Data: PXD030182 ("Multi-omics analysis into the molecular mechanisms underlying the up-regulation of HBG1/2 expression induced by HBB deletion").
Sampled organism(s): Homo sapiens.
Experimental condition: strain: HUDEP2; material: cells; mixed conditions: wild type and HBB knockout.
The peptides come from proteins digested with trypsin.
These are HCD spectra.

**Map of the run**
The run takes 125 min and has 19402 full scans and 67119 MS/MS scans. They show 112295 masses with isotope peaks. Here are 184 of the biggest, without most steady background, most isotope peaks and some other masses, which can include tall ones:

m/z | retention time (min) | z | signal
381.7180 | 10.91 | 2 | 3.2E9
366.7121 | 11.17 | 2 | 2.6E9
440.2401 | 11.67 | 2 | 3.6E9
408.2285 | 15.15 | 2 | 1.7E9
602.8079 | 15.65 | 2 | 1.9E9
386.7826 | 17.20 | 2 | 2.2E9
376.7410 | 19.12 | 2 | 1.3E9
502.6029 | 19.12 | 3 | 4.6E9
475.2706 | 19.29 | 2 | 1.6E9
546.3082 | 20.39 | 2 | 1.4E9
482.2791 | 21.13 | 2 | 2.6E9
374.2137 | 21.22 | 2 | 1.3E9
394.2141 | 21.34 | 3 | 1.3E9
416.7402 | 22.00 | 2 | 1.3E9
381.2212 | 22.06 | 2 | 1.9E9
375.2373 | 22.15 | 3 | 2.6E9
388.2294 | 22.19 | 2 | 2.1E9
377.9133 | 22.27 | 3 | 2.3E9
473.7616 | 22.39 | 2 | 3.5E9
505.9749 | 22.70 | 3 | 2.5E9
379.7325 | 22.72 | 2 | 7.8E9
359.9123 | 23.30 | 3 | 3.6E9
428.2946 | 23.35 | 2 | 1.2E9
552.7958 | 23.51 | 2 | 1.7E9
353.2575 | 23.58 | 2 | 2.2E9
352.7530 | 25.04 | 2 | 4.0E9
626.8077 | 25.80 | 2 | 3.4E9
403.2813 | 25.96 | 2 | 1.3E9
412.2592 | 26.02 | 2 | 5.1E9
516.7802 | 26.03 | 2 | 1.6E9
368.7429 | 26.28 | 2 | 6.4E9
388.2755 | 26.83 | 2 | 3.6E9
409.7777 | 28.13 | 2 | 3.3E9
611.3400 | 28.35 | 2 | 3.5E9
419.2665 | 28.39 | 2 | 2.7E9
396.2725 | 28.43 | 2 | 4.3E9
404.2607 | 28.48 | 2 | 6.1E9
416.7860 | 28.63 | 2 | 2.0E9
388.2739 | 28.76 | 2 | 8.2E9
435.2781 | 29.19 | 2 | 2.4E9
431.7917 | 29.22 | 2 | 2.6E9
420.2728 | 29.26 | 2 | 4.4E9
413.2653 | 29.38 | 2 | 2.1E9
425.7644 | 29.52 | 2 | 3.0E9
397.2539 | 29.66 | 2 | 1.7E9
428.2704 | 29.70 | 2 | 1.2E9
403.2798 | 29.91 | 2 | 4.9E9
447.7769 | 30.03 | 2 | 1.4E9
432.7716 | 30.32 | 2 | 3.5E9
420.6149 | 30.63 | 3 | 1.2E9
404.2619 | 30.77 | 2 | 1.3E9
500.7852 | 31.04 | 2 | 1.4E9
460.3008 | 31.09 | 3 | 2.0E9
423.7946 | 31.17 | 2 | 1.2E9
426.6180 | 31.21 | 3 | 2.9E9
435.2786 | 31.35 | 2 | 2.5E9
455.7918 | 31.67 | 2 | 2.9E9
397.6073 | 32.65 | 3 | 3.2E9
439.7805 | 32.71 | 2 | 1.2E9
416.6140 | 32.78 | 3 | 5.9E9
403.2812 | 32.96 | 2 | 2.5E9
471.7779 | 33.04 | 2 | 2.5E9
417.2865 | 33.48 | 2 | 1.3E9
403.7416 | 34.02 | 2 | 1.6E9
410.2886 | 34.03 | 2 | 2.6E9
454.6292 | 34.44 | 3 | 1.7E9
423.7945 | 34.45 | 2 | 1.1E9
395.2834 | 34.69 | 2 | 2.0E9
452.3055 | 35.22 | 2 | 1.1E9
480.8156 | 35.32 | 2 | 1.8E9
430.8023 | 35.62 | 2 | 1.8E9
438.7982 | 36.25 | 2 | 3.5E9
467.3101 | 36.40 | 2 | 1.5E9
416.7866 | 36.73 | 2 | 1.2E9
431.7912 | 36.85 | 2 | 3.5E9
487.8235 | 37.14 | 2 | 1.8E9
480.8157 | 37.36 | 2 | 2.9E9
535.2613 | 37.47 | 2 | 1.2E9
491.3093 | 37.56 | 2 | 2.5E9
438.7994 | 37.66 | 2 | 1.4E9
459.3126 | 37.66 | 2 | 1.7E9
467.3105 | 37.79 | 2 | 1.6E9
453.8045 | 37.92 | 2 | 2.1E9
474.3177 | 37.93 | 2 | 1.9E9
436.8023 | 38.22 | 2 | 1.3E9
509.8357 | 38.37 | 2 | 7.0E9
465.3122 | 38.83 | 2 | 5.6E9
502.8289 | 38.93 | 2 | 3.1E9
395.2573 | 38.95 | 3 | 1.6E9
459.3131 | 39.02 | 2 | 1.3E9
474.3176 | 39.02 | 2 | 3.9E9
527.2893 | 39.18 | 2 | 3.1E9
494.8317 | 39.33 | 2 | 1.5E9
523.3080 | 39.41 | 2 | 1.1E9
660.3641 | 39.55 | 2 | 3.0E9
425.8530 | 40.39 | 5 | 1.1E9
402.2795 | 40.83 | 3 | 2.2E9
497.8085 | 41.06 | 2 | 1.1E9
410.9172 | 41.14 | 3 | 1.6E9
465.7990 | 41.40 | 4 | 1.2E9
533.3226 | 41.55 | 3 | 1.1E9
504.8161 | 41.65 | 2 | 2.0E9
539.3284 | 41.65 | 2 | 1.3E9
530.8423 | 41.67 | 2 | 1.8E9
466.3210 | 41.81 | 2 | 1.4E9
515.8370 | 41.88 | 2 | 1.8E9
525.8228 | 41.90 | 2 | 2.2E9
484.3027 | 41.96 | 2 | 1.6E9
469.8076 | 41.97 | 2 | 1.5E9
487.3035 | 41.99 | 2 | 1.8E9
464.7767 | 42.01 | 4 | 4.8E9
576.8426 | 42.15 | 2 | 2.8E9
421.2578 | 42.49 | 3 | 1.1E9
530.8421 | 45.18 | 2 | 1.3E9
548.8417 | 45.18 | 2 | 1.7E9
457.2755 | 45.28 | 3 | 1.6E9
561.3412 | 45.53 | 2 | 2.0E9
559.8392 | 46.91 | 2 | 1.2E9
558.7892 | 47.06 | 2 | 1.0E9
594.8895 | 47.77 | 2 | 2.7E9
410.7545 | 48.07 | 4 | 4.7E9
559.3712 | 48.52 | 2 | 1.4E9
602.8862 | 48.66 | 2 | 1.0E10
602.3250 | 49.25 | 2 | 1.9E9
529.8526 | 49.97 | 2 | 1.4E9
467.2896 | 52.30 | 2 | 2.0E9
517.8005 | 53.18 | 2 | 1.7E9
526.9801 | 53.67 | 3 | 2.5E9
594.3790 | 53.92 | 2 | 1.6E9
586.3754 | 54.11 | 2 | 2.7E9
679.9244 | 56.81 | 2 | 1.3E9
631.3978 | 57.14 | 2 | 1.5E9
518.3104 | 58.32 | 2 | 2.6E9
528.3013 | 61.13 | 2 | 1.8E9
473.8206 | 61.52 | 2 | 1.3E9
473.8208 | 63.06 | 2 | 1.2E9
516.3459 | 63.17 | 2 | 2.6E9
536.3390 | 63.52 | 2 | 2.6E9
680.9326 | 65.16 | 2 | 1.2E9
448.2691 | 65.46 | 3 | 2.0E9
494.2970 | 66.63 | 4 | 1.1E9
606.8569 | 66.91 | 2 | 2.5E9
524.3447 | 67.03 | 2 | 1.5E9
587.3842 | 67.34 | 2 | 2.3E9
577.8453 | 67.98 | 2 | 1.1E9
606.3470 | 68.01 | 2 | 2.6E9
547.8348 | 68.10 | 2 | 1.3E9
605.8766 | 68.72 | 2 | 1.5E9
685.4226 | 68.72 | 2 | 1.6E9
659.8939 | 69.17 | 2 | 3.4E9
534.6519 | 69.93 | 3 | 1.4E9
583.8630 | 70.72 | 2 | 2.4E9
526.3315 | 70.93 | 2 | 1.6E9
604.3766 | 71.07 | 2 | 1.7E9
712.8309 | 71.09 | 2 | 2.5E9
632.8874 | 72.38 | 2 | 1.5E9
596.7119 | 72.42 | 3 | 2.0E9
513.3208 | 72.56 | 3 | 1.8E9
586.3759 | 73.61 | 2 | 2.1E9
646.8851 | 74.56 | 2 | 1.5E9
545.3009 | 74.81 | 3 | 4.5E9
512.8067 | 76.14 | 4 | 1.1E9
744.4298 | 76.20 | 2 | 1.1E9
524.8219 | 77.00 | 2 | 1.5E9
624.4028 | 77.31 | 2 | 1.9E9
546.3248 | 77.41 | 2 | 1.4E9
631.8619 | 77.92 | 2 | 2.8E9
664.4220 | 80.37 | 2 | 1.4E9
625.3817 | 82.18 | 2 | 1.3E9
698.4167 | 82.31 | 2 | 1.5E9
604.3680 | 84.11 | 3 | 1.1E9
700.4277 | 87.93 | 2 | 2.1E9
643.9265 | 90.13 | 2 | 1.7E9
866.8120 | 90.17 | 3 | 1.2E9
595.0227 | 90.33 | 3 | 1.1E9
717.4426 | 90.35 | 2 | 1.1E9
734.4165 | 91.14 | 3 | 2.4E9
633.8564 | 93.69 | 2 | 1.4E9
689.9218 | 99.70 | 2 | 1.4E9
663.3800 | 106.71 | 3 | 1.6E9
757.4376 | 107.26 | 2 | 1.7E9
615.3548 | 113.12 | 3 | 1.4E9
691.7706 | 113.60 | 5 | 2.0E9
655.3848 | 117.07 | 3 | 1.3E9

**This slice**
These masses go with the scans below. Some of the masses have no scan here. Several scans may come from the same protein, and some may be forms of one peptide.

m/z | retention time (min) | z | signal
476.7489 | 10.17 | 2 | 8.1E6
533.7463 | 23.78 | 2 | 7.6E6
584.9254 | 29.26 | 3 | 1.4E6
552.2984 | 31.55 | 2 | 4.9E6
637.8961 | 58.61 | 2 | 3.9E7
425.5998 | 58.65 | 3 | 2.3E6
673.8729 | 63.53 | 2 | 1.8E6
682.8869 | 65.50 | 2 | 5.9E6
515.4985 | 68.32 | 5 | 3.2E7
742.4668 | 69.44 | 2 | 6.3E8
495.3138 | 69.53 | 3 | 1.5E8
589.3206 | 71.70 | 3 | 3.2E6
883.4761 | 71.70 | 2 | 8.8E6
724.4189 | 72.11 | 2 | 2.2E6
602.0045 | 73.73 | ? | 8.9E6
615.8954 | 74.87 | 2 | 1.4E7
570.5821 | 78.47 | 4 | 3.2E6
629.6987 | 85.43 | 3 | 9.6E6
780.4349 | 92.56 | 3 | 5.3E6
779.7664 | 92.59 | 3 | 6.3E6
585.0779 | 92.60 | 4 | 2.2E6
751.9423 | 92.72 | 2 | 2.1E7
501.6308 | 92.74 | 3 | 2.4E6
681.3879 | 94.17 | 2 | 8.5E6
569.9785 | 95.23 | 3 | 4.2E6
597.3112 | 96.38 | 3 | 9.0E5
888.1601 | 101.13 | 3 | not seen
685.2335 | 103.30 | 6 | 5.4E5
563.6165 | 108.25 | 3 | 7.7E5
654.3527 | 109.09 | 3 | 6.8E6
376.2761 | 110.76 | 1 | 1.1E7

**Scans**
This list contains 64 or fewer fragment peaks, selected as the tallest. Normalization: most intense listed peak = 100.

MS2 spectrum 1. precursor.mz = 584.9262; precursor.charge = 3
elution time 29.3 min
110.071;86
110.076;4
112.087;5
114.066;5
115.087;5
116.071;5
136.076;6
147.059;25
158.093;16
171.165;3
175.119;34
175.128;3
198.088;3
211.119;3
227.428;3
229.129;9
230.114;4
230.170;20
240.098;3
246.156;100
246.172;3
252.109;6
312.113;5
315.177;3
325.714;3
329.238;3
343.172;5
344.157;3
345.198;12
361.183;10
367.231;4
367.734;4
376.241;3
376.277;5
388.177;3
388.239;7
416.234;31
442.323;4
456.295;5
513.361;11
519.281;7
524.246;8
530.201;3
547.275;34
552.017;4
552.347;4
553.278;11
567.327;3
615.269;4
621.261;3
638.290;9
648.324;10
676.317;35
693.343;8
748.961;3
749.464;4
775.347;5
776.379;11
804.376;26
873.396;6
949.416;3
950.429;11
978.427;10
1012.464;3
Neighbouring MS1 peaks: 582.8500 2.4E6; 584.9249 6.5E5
Possible identities:
1. [+229.1629]-DAMEQC[+71.0371]HNYN[+0.9840]AR	fairly high
Fragment matches: 175.119 [y1], 246.156 [y2], 361.183 [y3], 524.246 [y4], 638.290 [y5], 775.347 [y6], 388.177 [y6^2], 345.198 [b1], 416.234 [b2], 547.275 [b3], 676.317 [b4], 804.376 [b5], 978.427 [b6], 615.269 [b8^2], 158.093 [y1-NH3], 229.129 [y2-NH3], 343.172 [y3-H2O], 344.157 [y3-NH3], 621.261 [y5-NH3], 388.239 [a2], 519.281 [a3], 648.324 [a4], 776.379 [a5], 950.429 [a6], 252.109 [int HN], 312.113 [int C[+71.0371]H], 530.201 [int HNYN[+0.9840]], 110.071 [H immonium], 112.087 [R-NH3 immonium], 136.076 [Y immonium], 230.170 [tag ion]

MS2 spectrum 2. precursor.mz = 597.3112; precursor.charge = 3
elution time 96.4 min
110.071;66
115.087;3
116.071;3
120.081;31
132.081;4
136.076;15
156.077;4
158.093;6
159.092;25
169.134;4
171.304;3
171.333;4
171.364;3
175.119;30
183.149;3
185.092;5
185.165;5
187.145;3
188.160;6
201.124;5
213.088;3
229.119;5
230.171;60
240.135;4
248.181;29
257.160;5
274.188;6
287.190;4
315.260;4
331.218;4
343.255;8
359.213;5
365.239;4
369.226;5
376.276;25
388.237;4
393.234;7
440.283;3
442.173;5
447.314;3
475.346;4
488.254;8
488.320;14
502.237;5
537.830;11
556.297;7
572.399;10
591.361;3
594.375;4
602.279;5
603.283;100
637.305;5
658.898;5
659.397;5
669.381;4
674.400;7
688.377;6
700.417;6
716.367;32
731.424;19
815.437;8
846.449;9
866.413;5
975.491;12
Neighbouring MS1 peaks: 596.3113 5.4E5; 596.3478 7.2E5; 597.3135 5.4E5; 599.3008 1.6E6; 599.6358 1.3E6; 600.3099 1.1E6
Possible identities:
1. [TMT6plex]-EEDIVEDGWTIVR	high
Fragment matches: 175.119 [y1], 274.188 [y2], 488.320 [y4], 674.400 [y5], 731.424 [y6], 846.449 [y7], 975.491 [y8], 359.213 [b1], 488.254 [b2], 603.283 [b3], 716.367 [b4], 815.437 [b5], 158.093 [y1-NH3], 257.160 [y2-NH3], 331.218 [a1], 688.377 [a4], 201.124 [int DI-CO], 229.119 [int DI], 159.092 [W immonium], 230.171 [tag ion]

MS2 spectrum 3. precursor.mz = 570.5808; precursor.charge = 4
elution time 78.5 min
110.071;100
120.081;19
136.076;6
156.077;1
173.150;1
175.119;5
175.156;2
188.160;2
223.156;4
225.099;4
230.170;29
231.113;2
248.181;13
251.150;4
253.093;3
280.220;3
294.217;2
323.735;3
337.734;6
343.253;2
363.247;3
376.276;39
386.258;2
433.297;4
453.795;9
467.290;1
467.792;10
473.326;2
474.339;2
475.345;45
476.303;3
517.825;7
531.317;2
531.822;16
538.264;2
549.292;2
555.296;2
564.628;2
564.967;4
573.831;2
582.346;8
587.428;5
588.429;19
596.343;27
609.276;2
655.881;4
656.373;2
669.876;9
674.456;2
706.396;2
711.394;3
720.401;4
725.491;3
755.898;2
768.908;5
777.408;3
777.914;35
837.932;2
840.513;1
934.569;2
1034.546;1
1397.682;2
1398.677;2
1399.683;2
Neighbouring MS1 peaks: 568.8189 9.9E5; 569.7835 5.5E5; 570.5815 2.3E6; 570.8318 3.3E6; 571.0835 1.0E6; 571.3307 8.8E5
Possible identities:
1. [TMT6plex]-K[TMT6plex]SPYQEFTDHLVK[TMT6plex]	high
Fragment matches: 376.276 [y1], 475.345 [y2], 588.429 [y3], 725.491 [y4], 363.247 [y4^2], 840.513 [y5], 564.967 [y12^3], 587.428 [b1], 294.217 [b1^2], 674.456 [b2], 337.734 [b2^2], 386.258 [b3^2], 934.569 [b4], 467.792 [b4^2], 531.822 [b5^2], 596.343 [b6^2], 669.876 [b7^2], 720.401 [b8^2], 777.914 [b9^2], 564.628 [b10^3], 711.394 [b8-H2O^2], 768.908 [b9-H2O^2], 837.932 [b10-NH3^2], 223.156 [int HL-CO], 225.099 [int DH-CO], 251.150 [int HL], 253.093 [int DH], 110.071 [H immonium], 120.081 [F immonium], 136.076 [Y immonium], 230.170 [tag ion]

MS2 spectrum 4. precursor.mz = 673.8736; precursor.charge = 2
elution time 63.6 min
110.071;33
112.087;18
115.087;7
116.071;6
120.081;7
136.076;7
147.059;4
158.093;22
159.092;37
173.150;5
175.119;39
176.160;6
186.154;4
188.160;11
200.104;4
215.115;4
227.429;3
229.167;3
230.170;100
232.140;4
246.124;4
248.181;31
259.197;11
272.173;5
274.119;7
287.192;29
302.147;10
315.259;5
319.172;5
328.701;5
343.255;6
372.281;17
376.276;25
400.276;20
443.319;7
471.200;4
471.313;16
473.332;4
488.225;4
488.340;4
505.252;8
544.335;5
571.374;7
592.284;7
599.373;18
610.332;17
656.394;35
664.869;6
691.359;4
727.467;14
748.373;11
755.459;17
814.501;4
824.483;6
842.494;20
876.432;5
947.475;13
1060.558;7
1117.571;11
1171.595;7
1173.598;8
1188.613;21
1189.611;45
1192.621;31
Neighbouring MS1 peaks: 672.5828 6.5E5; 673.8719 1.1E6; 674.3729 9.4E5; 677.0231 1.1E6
Possible identities:
1. [TMT6plex]-GLAQGVSWSGR	high
Fragment matches: 175.119 [y1], 232.140 [y2], 319.172 [y3], 505.252 [y4], 592.284 [y5], 691.359 [y6], 748.373 [y7], 876.432 [y8], 947.475 [y9], 1060.558 [y10], 287.192 [b1], 400.276 [b2], 471.313 [b3], 599.373 [b4], 656.394 [b5], 755.459 [b6], 842.494 [b7], 158.093 [y1-NH3], 215.115 [y2-NH3], 302.147 [y3-NH3], 488.225 [y4-NH3], 824.483 [b7-H2O], 259.197 [a1], 372.281 [a2], 443.319 [a3], 571.374 [a4], 727.467 [a6], 814.501 [a7], 664.869 [precursor-H2O^2], 200.104 [int AQ], 246.124 [int SW-CO], 274.119 [int SW], 112.087 [R-NH3 immonium], 159.092 [W immonium], 230.170 [tag ion]

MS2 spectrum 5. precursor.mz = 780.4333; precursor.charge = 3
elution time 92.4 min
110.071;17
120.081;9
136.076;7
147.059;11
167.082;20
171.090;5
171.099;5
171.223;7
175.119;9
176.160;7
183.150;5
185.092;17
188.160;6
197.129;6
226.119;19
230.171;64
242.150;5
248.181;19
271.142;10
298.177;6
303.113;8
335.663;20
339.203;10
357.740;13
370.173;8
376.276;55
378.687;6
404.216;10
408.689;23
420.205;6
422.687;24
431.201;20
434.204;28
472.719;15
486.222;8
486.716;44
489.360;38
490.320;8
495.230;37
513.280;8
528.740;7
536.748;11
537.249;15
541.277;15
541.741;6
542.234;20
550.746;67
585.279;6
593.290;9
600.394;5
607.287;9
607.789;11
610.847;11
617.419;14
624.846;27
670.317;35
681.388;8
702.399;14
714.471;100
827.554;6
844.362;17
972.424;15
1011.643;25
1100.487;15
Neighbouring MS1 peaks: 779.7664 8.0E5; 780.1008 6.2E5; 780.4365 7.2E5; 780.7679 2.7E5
Possible identities:
1. [+229.1629]-C[+71.0371]HEC[+71.0371]QQLLPSIPQLK[+229.1629] via the M+2 peak	fairly high
Fragment matches: 376.276 [y1], 489.360 [y2], 617.419 [y3], 714.471 [y4], 357.740 [y4^2], 827.554 [y5], 1011.643 [y7], 404.216 [b1], 541.277 [b2], 271.142 [b2^2], 670.317 [b3], 335.663 [b3^2], 844.362 [b4], 422.687 [b4^2], 972.424 [b5], 486.716 [b5^2], 1100.487 [b6], 550.746 [b6^2], 607.287 [b7^2], 600.394 [y3-NH3], 541.741 [b6-H2O^2], 542.234 [b6-NH3^2], 513.280 [a2], 167.082 [int PS-H2O], 185.092 [int PS], 226.119 [int PQ], 242.150 [int QL], 298.177 [int LPS], 303.113 [int C[+71.0371]Q], 339.203 [int IPQ], 110.071 [H immonium], 230.171 [tag ion], 607.789 [b7^2 iso1]

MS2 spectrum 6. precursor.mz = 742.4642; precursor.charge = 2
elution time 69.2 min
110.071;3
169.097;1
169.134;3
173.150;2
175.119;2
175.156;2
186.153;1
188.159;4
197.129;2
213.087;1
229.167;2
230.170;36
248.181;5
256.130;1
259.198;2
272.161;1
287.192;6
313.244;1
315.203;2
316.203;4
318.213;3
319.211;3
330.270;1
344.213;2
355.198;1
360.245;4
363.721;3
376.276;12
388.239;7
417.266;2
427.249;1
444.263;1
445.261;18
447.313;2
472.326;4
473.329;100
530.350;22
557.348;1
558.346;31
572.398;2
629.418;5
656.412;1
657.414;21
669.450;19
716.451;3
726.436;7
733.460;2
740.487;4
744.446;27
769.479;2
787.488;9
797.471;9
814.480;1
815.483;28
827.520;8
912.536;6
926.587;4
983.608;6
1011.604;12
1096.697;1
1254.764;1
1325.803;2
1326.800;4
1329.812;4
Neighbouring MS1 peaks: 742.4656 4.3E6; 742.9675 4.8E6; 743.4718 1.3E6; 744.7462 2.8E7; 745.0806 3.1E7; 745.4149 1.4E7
Possible identities:
1. [TMT6plex]-GTGIVSAPVPK[TMT6plex]	high
Fragment matches: 376.276 [y1], 473.329 [y2], 572.398 [y3], 669.450 [y4], 740.487 [y5], 827.520 [y6], 926.587 [y7], 1096.697 [y9], 287.192 [b1], 388.239 [b2], 445.261 [b3], 558.346 [b4], 657.414 [b5], 744.446 [b6], 815.483 [b7], 912.536 [b8], 1011.604 [b9], 427.249 [b3-H2O], 726.436 [b6-H2O], 797.471 [b7-H2O], 259.198 [a1], 360.245 [a2], 417.266 [a3], 530.350 [a4], 629.418 [a5], 716.451 [a6], 787.488 [a7], 983.608 [a9], 733.460 [precursor-H2O^2], 169.097 [int AP], 169.134 [int PV-CO], 197.129 [int PV], 256.130 [int SAP], 272.161 [int TGI], 355.198 [int VSAP], 230.170 [tag ion]

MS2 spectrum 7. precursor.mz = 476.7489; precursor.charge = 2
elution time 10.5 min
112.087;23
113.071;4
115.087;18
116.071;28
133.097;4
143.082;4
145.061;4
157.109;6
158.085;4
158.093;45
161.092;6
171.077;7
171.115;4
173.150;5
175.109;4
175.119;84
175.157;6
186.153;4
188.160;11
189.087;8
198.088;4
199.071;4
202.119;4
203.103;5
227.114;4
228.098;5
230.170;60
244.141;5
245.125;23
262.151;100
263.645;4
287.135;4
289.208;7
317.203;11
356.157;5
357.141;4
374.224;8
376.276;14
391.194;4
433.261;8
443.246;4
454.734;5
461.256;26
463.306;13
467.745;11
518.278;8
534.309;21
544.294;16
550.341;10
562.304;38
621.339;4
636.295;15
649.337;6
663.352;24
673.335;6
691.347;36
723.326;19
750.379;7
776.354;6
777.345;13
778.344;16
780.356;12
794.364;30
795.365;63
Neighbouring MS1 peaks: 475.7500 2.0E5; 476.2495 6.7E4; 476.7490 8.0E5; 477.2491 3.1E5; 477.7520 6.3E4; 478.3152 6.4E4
Possible identities:
1. [TMT6plex]-SGSTESR	medium
Fragment matches: 175.119 [y1], 262.151 [y2], 391.194 [y3], 636.295 [y6], 317.203 [b1], 374.224 [b2], 461.256 [b3], 562.304 [b4], 691.347 [b5], 157.109 [y1-H2O], 158.093 [y1-NH3], 244.141 [y2-H2O], 245.125 [y2-NH3], 443.246 [b3-H2O], 544.294 [b4-H2O], 673.335 [b5-H2O], 289.208 [a1], 433.261 [a3], 534.309 [a4], 663.352 [a5], 467.745 [precursor-H2O^2], 145.061 [int GS], 161.092 [int ST-CO], 171.077 [int ST-H2O], 189.087 [int ST], 112.087 [R-NH3 immonium], 230.170 [tag ion]

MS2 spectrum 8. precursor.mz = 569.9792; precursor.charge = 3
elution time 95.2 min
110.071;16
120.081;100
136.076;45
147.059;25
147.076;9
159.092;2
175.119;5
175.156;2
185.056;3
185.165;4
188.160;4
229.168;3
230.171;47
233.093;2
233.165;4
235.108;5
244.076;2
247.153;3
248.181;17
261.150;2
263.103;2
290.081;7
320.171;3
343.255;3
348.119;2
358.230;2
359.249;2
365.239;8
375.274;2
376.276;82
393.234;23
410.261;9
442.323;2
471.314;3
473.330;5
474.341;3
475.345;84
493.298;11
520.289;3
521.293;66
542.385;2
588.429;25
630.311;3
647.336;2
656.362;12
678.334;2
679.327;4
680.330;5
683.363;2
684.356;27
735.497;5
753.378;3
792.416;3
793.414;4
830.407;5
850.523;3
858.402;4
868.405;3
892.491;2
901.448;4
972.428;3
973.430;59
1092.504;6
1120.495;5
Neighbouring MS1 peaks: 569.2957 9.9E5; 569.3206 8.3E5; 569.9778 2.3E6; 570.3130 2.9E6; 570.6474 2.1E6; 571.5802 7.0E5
Possible identities:
1. [+229.1629]-YQYC[+71.0371]DFLVK[+229.1629]	fairly high
Fragment matches: 376.276 [y1], 475.345 [y2], 588.429 [y3], 735.497 [y4], 850.523 [y5], 393.234 [b1], 521.293 [b2], 684.356 [b3], 858.402 [b4], 973.430 [b5], 1120.495 [b6], 359.249 [y1-NH3], 365.239 [a1], 493.298 [a2], 656.362 [a3], 830.407 [a4], 1092.504 [a6], 235.108 [int DF-CO], 263.103 [int DF], 290.081 [int C[+71.0371]D], 120.081 [F immonium], 136.076 [Y immonium], 230.171 [tag ion]

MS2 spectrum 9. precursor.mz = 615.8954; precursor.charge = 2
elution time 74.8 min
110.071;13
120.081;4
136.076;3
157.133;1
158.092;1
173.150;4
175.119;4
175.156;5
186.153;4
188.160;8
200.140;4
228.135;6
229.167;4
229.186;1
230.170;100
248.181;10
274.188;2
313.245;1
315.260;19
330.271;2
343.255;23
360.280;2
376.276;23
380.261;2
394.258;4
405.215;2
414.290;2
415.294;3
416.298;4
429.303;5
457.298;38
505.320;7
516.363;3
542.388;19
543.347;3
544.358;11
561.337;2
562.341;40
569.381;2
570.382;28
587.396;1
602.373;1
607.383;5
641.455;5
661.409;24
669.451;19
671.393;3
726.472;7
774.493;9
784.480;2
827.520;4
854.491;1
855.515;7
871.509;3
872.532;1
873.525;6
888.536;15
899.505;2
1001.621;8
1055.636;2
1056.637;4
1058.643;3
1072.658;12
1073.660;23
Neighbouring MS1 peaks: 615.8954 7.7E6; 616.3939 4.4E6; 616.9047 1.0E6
Possible identities:
1. [TMT6plex]-LNLVGEK[TMT6plex]	high
Fragment matches: 376.276 [y1], 505.320 [y2], 562.341 [y3], 661.409 [y4], 774.493 [y5], 888.536 [y6], 343.255 [b1], 457.298 [b2], 570.382 [b3], 669.451 [b4], 726.472 [b5], 855.515 [b6], 871.509 [y6-NH3], 315.260 [a1], 429.303 [a2], 542.388 [a3], 641.455 [a4], 827.520 [a6], 607.383 [precursor-NH3^2], 200.140 [int NL-CO], 228.135 [int NL], 230.170 [tag ion]

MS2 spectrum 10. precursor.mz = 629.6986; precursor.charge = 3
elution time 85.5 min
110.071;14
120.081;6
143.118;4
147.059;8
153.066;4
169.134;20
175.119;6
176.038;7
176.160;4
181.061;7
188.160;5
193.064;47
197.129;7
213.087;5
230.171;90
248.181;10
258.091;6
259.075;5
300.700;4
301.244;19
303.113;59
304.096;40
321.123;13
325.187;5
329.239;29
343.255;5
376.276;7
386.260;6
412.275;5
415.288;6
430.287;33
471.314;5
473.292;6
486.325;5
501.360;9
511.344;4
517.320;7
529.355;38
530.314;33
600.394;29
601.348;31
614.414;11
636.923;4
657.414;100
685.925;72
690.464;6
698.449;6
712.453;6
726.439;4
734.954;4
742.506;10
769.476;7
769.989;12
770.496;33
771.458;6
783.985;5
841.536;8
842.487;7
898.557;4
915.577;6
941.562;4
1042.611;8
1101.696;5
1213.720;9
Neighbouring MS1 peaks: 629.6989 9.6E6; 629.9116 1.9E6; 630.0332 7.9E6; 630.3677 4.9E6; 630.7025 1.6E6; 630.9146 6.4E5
Possible identities:
1. [+229.1629]-VTVAGLAGK[+229.1629]DPVQC[+71.0371]	fairly high
Fragment matches: 193.064 [y1], 321.123 [y2], 329.239 [b1], 430.287 [b2], 529.355 [b3], 600.394 [b4], 657.414 [b5], 770.496 [b6], 841.536 [b7], 898.557 [b8], 685.925 [b10^2], 783.985 [b12^2], 303.113 [y2-H2O], 304.096 [y2-NH3], 412.275 [b2-H2O], 511.344 [b3-H2O], 301.244 [a1], 501.360 [a3], 742.506 [a6], 169.134 [int PV-CO], 197.129 [int PV], 213.087 [int DP], 325.187 [int PVQ], 415.288 [int GK[+229.1629]], 473.292 [int K[+229.1629]D], 486.325 [int AGK[+229.1629]], 530.314 [int GK[+229.1629]D], 601.348 [int AGK[+229.1629]D], 230.171 [tag ion]

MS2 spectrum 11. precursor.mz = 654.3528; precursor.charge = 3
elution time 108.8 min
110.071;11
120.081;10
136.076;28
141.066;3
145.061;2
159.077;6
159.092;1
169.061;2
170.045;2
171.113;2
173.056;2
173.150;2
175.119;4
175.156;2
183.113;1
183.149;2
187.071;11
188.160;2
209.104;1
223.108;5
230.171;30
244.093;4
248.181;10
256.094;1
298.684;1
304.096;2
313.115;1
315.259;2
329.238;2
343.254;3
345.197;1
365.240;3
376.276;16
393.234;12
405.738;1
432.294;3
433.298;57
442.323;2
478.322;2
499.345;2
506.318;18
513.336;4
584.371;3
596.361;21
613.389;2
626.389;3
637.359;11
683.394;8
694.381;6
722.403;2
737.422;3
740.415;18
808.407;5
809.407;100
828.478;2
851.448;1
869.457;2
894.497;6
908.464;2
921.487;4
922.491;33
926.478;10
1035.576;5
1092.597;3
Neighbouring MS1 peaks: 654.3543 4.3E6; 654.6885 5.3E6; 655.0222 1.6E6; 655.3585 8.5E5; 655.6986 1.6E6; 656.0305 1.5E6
Possible identities:
1. [TMT6plex]-YLMGDLLGEGSYGK[TMT6plex]	high
Fragment matches: 376.276 [y1], 433.298 [y2], 596.361 [y3], 298.684 [y3^2], 683.394 [y4], 740.415 [y5], 869.457 [y6], 926.478 [y7], 393.234 [b1], 506.318 [b2], 637.359 [b3], 694.381 [b4], 809.407 [b5], 922.491 [b6], 1035.576 [b7], 1092.597 [b8], 722.403 [y5-H2O], 851.448 [y6-H2O], 908.464 [y7-H2O], 365.240 [a1], 478.322 [a2], 894.497 [a6], 145.061 [int GS], 159.077 [int GE-CO], 169.061 [int GE-H2O], 171.113 [int LG], 173.056 [int GD], 187.071 [int GE], 244.093 [int GEG], 304.096 [int MGD], 136.076 [Y immonium], 230.171 [tag ion]

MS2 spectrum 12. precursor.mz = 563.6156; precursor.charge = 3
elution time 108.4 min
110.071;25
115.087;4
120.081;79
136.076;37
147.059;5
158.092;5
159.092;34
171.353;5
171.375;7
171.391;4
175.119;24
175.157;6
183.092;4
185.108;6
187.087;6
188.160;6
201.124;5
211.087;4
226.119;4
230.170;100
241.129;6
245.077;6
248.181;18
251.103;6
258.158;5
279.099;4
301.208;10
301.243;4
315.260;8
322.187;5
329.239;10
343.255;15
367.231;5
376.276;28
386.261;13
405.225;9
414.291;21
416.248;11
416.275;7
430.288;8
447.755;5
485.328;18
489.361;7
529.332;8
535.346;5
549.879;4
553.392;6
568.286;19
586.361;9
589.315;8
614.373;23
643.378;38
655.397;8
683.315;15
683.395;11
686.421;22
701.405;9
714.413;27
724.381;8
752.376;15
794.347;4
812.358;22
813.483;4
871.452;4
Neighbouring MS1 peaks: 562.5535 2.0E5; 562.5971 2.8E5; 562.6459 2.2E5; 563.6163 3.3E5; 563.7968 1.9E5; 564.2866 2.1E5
Possible identities:
1. [TMT6plex]-WLGGAVEDYFM[Oxidation]R	high
Fragment matches: 175.119 [y1], 416.248 [b1], 529.332 [b2], 586.361 [b3], 643.378 [b4], 714.413 [b5], 813.483 [b6], 158.092 [y1-NH3], 258.158 [y2-CH4SO], 405.225 [y3-CH4SO], 568.286 [y4-CH4SO], 683.315 [y5-CH4SO], 812.358 [y6-CH4SO], 686.421 [a5], 120.081 [F immonium], 136.076 [Y immonium], 159.092 [W immonium], 230.170 [tag ion]

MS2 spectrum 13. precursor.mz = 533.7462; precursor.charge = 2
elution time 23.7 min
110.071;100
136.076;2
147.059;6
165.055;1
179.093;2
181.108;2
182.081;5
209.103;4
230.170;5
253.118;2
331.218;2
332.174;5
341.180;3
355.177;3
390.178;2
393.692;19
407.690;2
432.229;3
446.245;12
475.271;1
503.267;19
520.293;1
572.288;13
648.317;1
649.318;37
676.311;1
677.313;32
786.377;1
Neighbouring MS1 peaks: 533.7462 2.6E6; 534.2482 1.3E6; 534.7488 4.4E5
Possible identities:
1. [+229.1629]-TDGC[+71.0371]HAY	fairly high
Fragment matches: 182.081 [y1], 253.118 [y2], 390.178 [y3], 331.218 [b1], 446.245 [b2], 503.267 [b3], 677.313 [b4], 407.690 [b5^2], 475.271 [a3], 649.318 [a4], 181.108 [int HA-CO], 209.103 [int HA], 110.071 [H immonium], 136.076 [Y immonium], 230.170 [tag ion]

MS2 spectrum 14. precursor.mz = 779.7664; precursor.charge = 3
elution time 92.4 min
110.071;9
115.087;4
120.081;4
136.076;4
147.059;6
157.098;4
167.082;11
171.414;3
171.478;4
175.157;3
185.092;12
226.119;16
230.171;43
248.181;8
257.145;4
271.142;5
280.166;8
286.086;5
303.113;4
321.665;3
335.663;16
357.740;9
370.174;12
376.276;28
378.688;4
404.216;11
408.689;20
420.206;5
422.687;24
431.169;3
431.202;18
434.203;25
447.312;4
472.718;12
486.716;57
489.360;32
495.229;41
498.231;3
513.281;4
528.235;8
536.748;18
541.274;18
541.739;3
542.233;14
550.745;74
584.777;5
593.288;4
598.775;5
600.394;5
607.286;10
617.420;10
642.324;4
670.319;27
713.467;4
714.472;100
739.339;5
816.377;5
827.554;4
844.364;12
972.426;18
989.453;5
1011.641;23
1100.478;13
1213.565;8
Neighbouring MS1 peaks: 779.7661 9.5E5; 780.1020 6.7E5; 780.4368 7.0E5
Possible identities:
1. [+229.1629]-C[+71.0371]HEC[+71.0371]QQLLPSIPQLK[+229.1629]	fairly high
Fragment matches: 376.276 [y1], 489.360 [y2], 617.420 [y3], 714.472 [y4], 357.740 [y4^2], 827.554 [y5], 1011.641 [y7], 404.216 [b1], 541.274 [b2], 271.142 [b2^2], 670.319 [b3], 335.663 [b3^2], 844.364 [b4], 422.687 [b4^2], 972.426 [b5], 486.716 [b5^2], 1100.478 [b6], 550.745 [b6^2], 1213.565 [b7], 607.286 [b7^2], 600.394 [y3-NH3], 541.739 [b6-H2O^2], 542.233 [b6-NH3^2], 598.775 [b7-NH3^2], 513.281 [a2], 642.324 [a3], 157.098 [int PS-CO], 167.082 [int PS-H2O], 185.092 [int PS], 226.119 [int PQ], 303.113 [int C[+71.0371]Q], 431.169 [int C[+71.0371]QQ], 110.071 [H immonium], 230.171 [tag ion]

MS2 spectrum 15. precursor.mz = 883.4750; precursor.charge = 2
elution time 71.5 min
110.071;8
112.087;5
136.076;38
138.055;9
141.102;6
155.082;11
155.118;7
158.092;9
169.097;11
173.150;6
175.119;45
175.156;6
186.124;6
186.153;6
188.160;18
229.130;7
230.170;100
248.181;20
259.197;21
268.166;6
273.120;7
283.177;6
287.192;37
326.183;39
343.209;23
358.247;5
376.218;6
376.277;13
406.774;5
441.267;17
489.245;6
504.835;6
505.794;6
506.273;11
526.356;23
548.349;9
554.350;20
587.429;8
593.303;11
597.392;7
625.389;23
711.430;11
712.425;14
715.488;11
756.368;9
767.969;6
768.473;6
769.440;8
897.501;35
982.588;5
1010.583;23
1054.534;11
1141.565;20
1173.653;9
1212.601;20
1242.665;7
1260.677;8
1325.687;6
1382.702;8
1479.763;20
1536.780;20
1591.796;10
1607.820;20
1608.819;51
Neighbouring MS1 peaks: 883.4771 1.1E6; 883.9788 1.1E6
Possible identities:
1. [TMT6plex]-GPGLASGQLYSYPAR	high
Fragment matches: 175.119 [y1], 343.209 [y3], 506.273 [y4], 593.303 [y5], 756.368 [y6], 1054.534 [y9], 1141.565 [y10], 1212.601 [y11], 1325.687 [y12], 1382.702 [y13], 1479.763 [y14], 287.192 [b1], 441.267 [b3], 554.350 [b4], 625.389 [b5], 712.425 [b6], 769.440 [b7], 897.501 [b8], 1010.583 [b9], 1173.653 [b10], 1260.677 [b11], 158.092 [y1-NH3], 229.130 [y2-NH3], 326.183 [y3-NH3], 489.245 [y4-NH3], 1242.665 [b11-H2O], 259.197 [a1], 526.356 [a4], 597.392 [a5], 982.588 [a9], 141.102 [int PA-CO], 155.082 [int PG], 169.097 [int PA], 268.166 [int PGL], 273.120 [int SGQ], 112.087 [R-NH3 immonium], 136.076 [Y immonium], 230.170 [tag ion]

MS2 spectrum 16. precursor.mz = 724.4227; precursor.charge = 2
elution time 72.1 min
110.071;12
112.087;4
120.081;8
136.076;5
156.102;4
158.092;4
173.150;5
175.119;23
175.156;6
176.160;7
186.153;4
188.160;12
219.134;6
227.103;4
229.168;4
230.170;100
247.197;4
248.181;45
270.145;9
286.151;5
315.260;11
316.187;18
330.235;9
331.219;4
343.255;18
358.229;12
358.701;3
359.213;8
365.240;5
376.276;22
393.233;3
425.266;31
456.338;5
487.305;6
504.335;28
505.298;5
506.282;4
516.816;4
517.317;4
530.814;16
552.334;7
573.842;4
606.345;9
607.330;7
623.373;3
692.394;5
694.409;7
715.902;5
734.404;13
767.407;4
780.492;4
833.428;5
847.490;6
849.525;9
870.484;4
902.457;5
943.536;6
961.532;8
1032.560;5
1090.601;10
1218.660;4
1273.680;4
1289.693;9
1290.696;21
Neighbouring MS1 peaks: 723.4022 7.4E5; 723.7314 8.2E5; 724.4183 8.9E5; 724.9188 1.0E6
Possible identities:
1. [TMT6plex]-QFTQLNALQR	fairly high
Fragment matches: 175.119 [y1], 943.536 [y8], 1090.601 [y9], 358.229 [b1], 505.298 [b2], 606.345 [b3], 734.404 [b4], 847.490 [b5], 961.532 [b6], 1032.560 [b7], 158.092 [y1-NH3], 286.151 [y2-NH3], 330.235 [a1], 715.902 [precursor-NH3^2], 112.087 [R-NH3 immonium], 120.081 [F immonium], 230.170 [tag ion]

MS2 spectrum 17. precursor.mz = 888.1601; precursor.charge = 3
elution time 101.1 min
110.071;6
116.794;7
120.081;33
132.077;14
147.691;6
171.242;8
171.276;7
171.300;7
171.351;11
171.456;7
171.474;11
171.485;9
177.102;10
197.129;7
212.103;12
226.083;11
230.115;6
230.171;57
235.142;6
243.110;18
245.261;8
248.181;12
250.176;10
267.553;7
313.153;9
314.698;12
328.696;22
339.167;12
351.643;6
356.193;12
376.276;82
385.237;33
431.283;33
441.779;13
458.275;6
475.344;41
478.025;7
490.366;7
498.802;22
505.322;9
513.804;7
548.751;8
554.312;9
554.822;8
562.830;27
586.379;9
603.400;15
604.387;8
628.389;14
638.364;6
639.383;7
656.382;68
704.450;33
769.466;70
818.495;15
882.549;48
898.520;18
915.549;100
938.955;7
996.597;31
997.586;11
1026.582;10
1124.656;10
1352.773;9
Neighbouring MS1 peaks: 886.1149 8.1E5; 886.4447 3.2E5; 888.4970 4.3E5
Possible identities: unidentified

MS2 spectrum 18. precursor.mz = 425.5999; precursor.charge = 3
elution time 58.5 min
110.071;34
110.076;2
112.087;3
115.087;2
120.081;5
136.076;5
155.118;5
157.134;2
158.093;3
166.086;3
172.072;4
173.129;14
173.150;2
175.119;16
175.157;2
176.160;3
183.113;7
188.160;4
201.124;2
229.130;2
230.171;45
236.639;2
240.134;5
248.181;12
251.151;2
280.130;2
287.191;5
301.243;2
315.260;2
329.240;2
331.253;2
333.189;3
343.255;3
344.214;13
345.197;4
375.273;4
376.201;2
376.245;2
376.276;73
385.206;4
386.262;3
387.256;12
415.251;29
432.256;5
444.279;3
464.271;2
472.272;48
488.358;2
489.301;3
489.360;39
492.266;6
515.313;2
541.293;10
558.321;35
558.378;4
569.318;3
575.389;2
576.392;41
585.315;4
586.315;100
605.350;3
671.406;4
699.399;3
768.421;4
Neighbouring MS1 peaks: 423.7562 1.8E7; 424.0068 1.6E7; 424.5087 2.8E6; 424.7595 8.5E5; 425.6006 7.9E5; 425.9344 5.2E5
Possible identities:
1. [TMT6plex]-GGAGNISLK[TMT6plex]	high
Fragment matches: 376.276 [y1], 489.360 [y2], 576.392 [y3], 287.191 [b1], 344.214 [b2], 415.251 [b3], 472.272 [b4], 586.315 [b5], 699.399 [b6], 558.378 [y3-H2O], 768.421 [b7-H2O], 387.256 [a3], 444.279 [a4], 558.321 [a5], 671.406 [a6], 172.072 [int GN], 173.129 [int IS-CO], 183.113 [int IS-H2O], 201.124 [int IS], 230.171 [tag ion]

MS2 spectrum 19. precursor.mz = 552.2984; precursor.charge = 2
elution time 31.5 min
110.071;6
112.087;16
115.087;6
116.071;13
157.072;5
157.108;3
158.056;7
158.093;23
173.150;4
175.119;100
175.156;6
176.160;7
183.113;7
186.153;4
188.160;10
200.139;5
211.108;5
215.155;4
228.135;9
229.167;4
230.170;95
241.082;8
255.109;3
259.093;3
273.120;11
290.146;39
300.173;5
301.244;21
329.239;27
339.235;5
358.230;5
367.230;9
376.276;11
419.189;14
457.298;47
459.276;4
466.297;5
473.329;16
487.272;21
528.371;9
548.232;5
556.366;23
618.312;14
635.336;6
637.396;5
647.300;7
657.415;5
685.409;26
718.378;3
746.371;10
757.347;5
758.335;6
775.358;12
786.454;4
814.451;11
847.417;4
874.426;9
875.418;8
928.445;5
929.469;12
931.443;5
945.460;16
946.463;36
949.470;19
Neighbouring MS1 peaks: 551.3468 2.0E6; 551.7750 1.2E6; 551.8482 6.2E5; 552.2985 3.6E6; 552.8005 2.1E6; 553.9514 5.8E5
Possible identities:
1. [TMT6plex]-VQVEEDR	high
Fragment matches: 175.119 [y1], 290.146 [y2], 419.189 [y3], 548.232 [y4], 647.300 [y5], 775.358 [y6], 329.239 [b1], 457.298 [b2], 556.366 [b3], 685.409 [b4], 814.451 [b5], 157.108 [y1-H2O], 158.093 [y1-NH3], 273.120 [y2-NH3], 757.347 [y6-H2O], 758.335 [y6-NH3], 301.244 [a1], 528.371 [a3], 657.415 [a4], 786.454 [a5], 200.139 [int QV-CO], 228.135 [int QV], 241.082 [int EE-H2O], 259.093 [int EE], 112.087 [R-NH3 immonium], 230.170 [tag ion]

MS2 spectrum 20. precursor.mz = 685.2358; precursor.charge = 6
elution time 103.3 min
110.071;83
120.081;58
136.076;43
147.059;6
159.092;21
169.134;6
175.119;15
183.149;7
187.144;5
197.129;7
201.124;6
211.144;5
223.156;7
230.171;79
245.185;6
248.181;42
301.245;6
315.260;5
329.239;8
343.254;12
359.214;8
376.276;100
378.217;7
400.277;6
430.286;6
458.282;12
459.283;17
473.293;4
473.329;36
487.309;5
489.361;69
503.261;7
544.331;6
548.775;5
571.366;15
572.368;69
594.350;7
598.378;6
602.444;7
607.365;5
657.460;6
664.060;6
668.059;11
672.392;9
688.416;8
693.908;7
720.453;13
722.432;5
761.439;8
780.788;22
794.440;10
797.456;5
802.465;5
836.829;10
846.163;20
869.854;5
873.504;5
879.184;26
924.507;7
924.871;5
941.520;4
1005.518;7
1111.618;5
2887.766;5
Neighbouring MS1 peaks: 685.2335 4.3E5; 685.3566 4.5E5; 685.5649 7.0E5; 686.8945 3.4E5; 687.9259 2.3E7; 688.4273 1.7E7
Possible identities:
1. [TMT6plex]-VASGQTAGVDK[TMT6plex]DGK[TMT6plex]PLQPVVHIWDSETLLK[TMT6plex] via the M+1 peak	fairly high
Fragment matches: 376.276 [y1], 489.361 [y2], 245.185 [y2^2], 602.444 [y3], 329.239 [b1], 400.277 [b2], 487.309 [b3], 544.331 [b4], 672.392 [b5], 794.440 [b12^2], 668.059 [b14^3], 780.788 [b17^3], 846.163 [b19^3], 879.184 [b20^3], 924.871 [b21^3], 301.245 [a1], 169.134 [int PV-CO], 183.149 [int PL-CO], 197.129 [int PV], 211.144 [int PL], 473.293 [int DK[TMT6plex]], 110.071 [H immonium], 159.092 [W immonium], 230.171 [tag ion]

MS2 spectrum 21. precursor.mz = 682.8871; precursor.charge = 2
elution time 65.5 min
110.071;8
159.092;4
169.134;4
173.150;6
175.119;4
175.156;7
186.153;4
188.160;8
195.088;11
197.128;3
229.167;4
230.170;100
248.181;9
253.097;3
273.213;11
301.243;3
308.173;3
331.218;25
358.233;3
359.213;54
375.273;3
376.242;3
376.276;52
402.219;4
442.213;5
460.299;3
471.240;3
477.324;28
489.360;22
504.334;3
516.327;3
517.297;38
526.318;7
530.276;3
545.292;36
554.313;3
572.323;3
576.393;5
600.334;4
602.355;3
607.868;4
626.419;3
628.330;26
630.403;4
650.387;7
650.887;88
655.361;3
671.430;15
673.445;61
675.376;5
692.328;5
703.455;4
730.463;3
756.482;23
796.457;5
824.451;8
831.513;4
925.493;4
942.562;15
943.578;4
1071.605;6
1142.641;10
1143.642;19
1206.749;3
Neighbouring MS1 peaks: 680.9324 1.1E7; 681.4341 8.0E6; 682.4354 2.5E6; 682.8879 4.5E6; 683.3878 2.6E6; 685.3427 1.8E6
Possible identities:
1. [TMT6plex]-EWM[Oxidation]PVTK[TMT6plex]	high
Fragment matches: 376.276 [y1], 477.324 [y2], 576.393 [y3], 673.445 [y4], 359.213 [b1], 545.292 [b2], 692.328 [b3], 460.299 [y2-NH3], 756.482 [y5-CH4SO], 942.562 [y6-CH4SO], 628.330 [b3-CH4SO], 824.451 [b5-CH4SO], 925.493 [b6-CH4SO], 331.218 [a1], 517.297 [a2], 650.887 [precursor-CH4SO^2], 159.092 [W immonium], 230.170 [tag ion]

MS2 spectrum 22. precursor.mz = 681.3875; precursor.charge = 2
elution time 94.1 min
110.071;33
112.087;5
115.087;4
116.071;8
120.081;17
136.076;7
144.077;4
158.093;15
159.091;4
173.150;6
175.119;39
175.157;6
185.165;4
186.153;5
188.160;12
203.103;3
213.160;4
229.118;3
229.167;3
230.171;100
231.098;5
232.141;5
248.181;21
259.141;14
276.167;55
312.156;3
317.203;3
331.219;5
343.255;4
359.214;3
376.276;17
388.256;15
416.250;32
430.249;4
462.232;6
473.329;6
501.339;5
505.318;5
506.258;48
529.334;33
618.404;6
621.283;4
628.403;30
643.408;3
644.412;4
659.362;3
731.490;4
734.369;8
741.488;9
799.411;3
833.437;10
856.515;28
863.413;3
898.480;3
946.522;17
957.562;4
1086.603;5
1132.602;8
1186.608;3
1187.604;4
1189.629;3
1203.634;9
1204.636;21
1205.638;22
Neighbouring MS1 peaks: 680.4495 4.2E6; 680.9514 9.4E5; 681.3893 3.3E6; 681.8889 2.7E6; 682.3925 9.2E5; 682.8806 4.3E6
Possible identities:
1. [TMT6plex]-WLVLDTETR	high
Fragment matches: 175.119 [y1], 276.167 [y2], 506.258 [y4], 621.283 [y5], 734.369 [y6], 833.437 [y7], 946.522 [y8], 416.250 [b1], 529.334 [b2], 628.403 [b3], 741.488 [b4], 856.515 [b5], 957.562 [b6], 1086.603 [b7], 158.093 [y1-NH3], 259.141 [y2-NH3], 388.256 [a1], 501.339 [a2], 185.165 [int LV-CO], 203.103 [int TE-CO], 213.160 [int LV], 229.118 [int LD], 231.098 [int TE], 112.087 [R-NH3 immonium], 159.091 [W immonium], 230.171 [tag ion]

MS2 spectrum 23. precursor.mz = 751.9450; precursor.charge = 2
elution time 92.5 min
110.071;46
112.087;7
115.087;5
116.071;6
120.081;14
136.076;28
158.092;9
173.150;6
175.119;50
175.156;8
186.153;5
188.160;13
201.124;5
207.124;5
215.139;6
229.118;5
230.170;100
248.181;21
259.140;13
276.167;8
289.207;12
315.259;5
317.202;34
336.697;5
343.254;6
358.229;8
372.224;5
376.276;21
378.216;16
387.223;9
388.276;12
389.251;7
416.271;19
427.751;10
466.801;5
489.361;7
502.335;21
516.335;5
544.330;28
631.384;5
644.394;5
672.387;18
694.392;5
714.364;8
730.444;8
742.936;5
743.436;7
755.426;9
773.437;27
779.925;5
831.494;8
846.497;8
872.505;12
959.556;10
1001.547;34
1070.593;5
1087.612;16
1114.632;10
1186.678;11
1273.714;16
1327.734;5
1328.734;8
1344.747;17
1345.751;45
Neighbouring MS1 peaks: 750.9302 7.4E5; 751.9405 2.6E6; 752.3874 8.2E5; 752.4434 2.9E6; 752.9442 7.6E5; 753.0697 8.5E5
Possible identities:
1. [TMT6plex]-SVQQTVELLTR	high
Fragment matches: 175.119 [y1], 276.167 [y2], 389.251 [y3], 502.335 [y4], 631.384 [y5], 730.444 [y6], 831.494 [y7], 959.556 [y8], 1087.612 [y9], 1186.678 [y10], 317.202 [b1], 416.271 [b2], 544.330 [b3], 672.387 [b4], 773.437 [b5], 872.505 [b6], 1001.547 [b7], 1114.632 [b8], 158.092 [y1-NH3], 259.140 [y2-NH3], 372.224 [y3-NH3], 1070.593 [y9-NH3], 755.426 [b5-H2O], 289.207 [a1], 388.276 [a2], 516.335 [a3], 644.394 [a4], 742.936 [precursor-H2O^2], 201.124 [int TV], 215.139 [int LT], 229.118 [int VE], 112.087 [R-NH3 immonium], 230.170 [tag ion], 743.436 [precursor-H2O^2 iso1]

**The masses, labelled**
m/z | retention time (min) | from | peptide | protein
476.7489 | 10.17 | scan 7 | [TMT6plex]-SGSTESR (uncertain) | EML3, if the peptide is right
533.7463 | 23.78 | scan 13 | [+229.1629]-TDGC[+71.0371]HAY | CAP1
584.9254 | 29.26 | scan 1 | [+229.1629]-DAMEQC[+71.0371]HNYN[+0.9840]AR | DPF2
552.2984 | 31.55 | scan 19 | [TMT6plex]-VQVEEDR | GZF1
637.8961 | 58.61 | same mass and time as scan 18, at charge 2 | [TMT6plex]-GGAGNISLK[TMT6plex] | POLA2
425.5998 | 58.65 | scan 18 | [TMT6plex]-GGAGNISLK[TMT6plex] | POLA2
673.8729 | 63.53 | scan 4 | [TMT6plex]-GLAQGVSWSGR | POLA2
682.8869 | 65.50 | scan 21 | [TMT6plex]-EWM[Oxidation]PVTK[TMT6plex] | RPS2
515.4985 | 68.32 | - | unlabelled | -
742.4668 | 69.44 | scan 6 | [TMT6plex]-GTGIVSAPVPK[TMT6plex] | RPS2
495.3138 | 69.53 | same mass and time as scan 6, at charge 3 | [TMT6plex]-GTGIVSAPVPK[TMT6plex] | RPS2
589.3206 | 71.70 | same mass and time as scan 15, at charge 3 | [TMT6plex]-GPGLASGQLYSYPAR | DPF2
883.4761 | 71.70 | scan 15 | [TMT6plex]-GPGLASGQLYSYPAR | DPF2
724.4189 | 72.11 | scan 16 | [TMT6plex]-QFTQLNALQR | GZF1
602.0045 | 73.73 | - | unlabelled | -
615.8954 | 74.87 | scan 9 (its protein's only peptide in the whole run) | [TMT6plex]-LNLVGEK[TMT6plex] | TMA16 (rests on one peptide)
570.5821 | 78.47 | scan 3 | [TMT6plex]-K[TMT6plex]SPYQEFTDHLVK[TMT6plex] | RPS2
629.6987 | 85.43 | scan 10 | [+229.1629]-VTVAGLAGK[+229.1629]DPVQC[+71.0371] | PARK7
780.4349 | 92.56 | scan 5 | [+229.1629]-C[+71.0371]HEC[+71.0371]QQLLPSIPQLK[+229.1629] via the M+2 peak | APTX
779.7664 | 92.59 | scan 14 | [+229.1629]-C[+71.0371]HEC[+71.0371]QQLLPSIPQLK[+229.1629] | APTX
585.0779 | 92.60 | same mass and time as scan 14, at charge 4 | [+229.1629]-C[+71.0371]HEC[+71.0371]QQLLPSIPQLK[+229.1629] | APTX
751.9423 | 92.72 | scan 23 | [TMT6plex]-SVQQTVELLTR | MED20
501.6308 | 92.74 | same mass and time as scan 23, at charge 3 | [TMT6plex]-SVQQTVELLTR | MED20
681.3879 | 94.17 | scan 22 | [TMT6plex]-WLVLDTETR | EML3
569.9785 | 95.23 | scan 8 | [+229.1629]-YQYC[+71.0371]DFLVK[+229.1629] | MED20
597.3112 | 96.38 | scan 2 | [TMT6plex]-EEDIVEDGWTIVR | TSR2
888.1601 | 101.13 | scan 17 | unlabelled | -
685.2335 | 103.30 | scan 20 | [TMT6plex]-VASGQTAGVDK[TMT6plex]DGK[TMT6plex]PLQPVVHIWDSETLLK[TMT6plex] via the M+1 peak | EML3
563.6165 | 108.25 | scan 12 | [TMT6plex]-WLGGAVEDYFM[Oxidation]R | TSR2
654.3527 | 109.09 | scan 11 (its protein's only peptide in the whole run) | [TMT6plex]-YLMGDLLGEGSYGK[TMT6plex] | STK11 (rests on one peptide)
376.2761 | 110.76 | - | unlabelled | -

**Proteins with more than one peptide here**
- Scans 1 and 15: 2 peptides of Zinc finger protein ubi-d4 (DPF2, Q92785). These scans cover residues 19-30 and 63-77 of its 391 residues.
- Scans 2 and 12: 2 peptides of Pre-rRNA-processing protein TSR2 homolog (TSR2, Q969E8). These scans cover residues 45-56 and 176-188 of its 191 residues.
- Scans 3, 6 and 21: 3 peptides of Small ribosomal subunit protein uS5 (RPS2, P15880). These scans cover residues 59-65, 201-211 and 263-275 of its 293 residues.
- Scans 4 and 18: 2 peptides of DNA polymerase alpha subunit B (POLA2, Q14181). These scans cover residues 175-194 of its 598 residues.
- Scans 8 and 23: 2 peptides of Mediator of RNA polymerase II transcription subunit 20 (MED20, Q9H944). These scans cover residues 16-26 and 117-125 of its 212 residues.
- Scans 16 and 19: 2 peptides of GDNF-inducible zinc finger protein 1 (GZF1, Q9H116). These scans cover residues 99-105 and 555-564 of its 711 residues.
- Scans 20 and 22: 2 peptides of Echinoderm microtubule-associated protein-like 3 (EML3, Q32P44). These scans cover residues 320-349 and 662-670 of its 896 residues. Scan 7 may belong here too.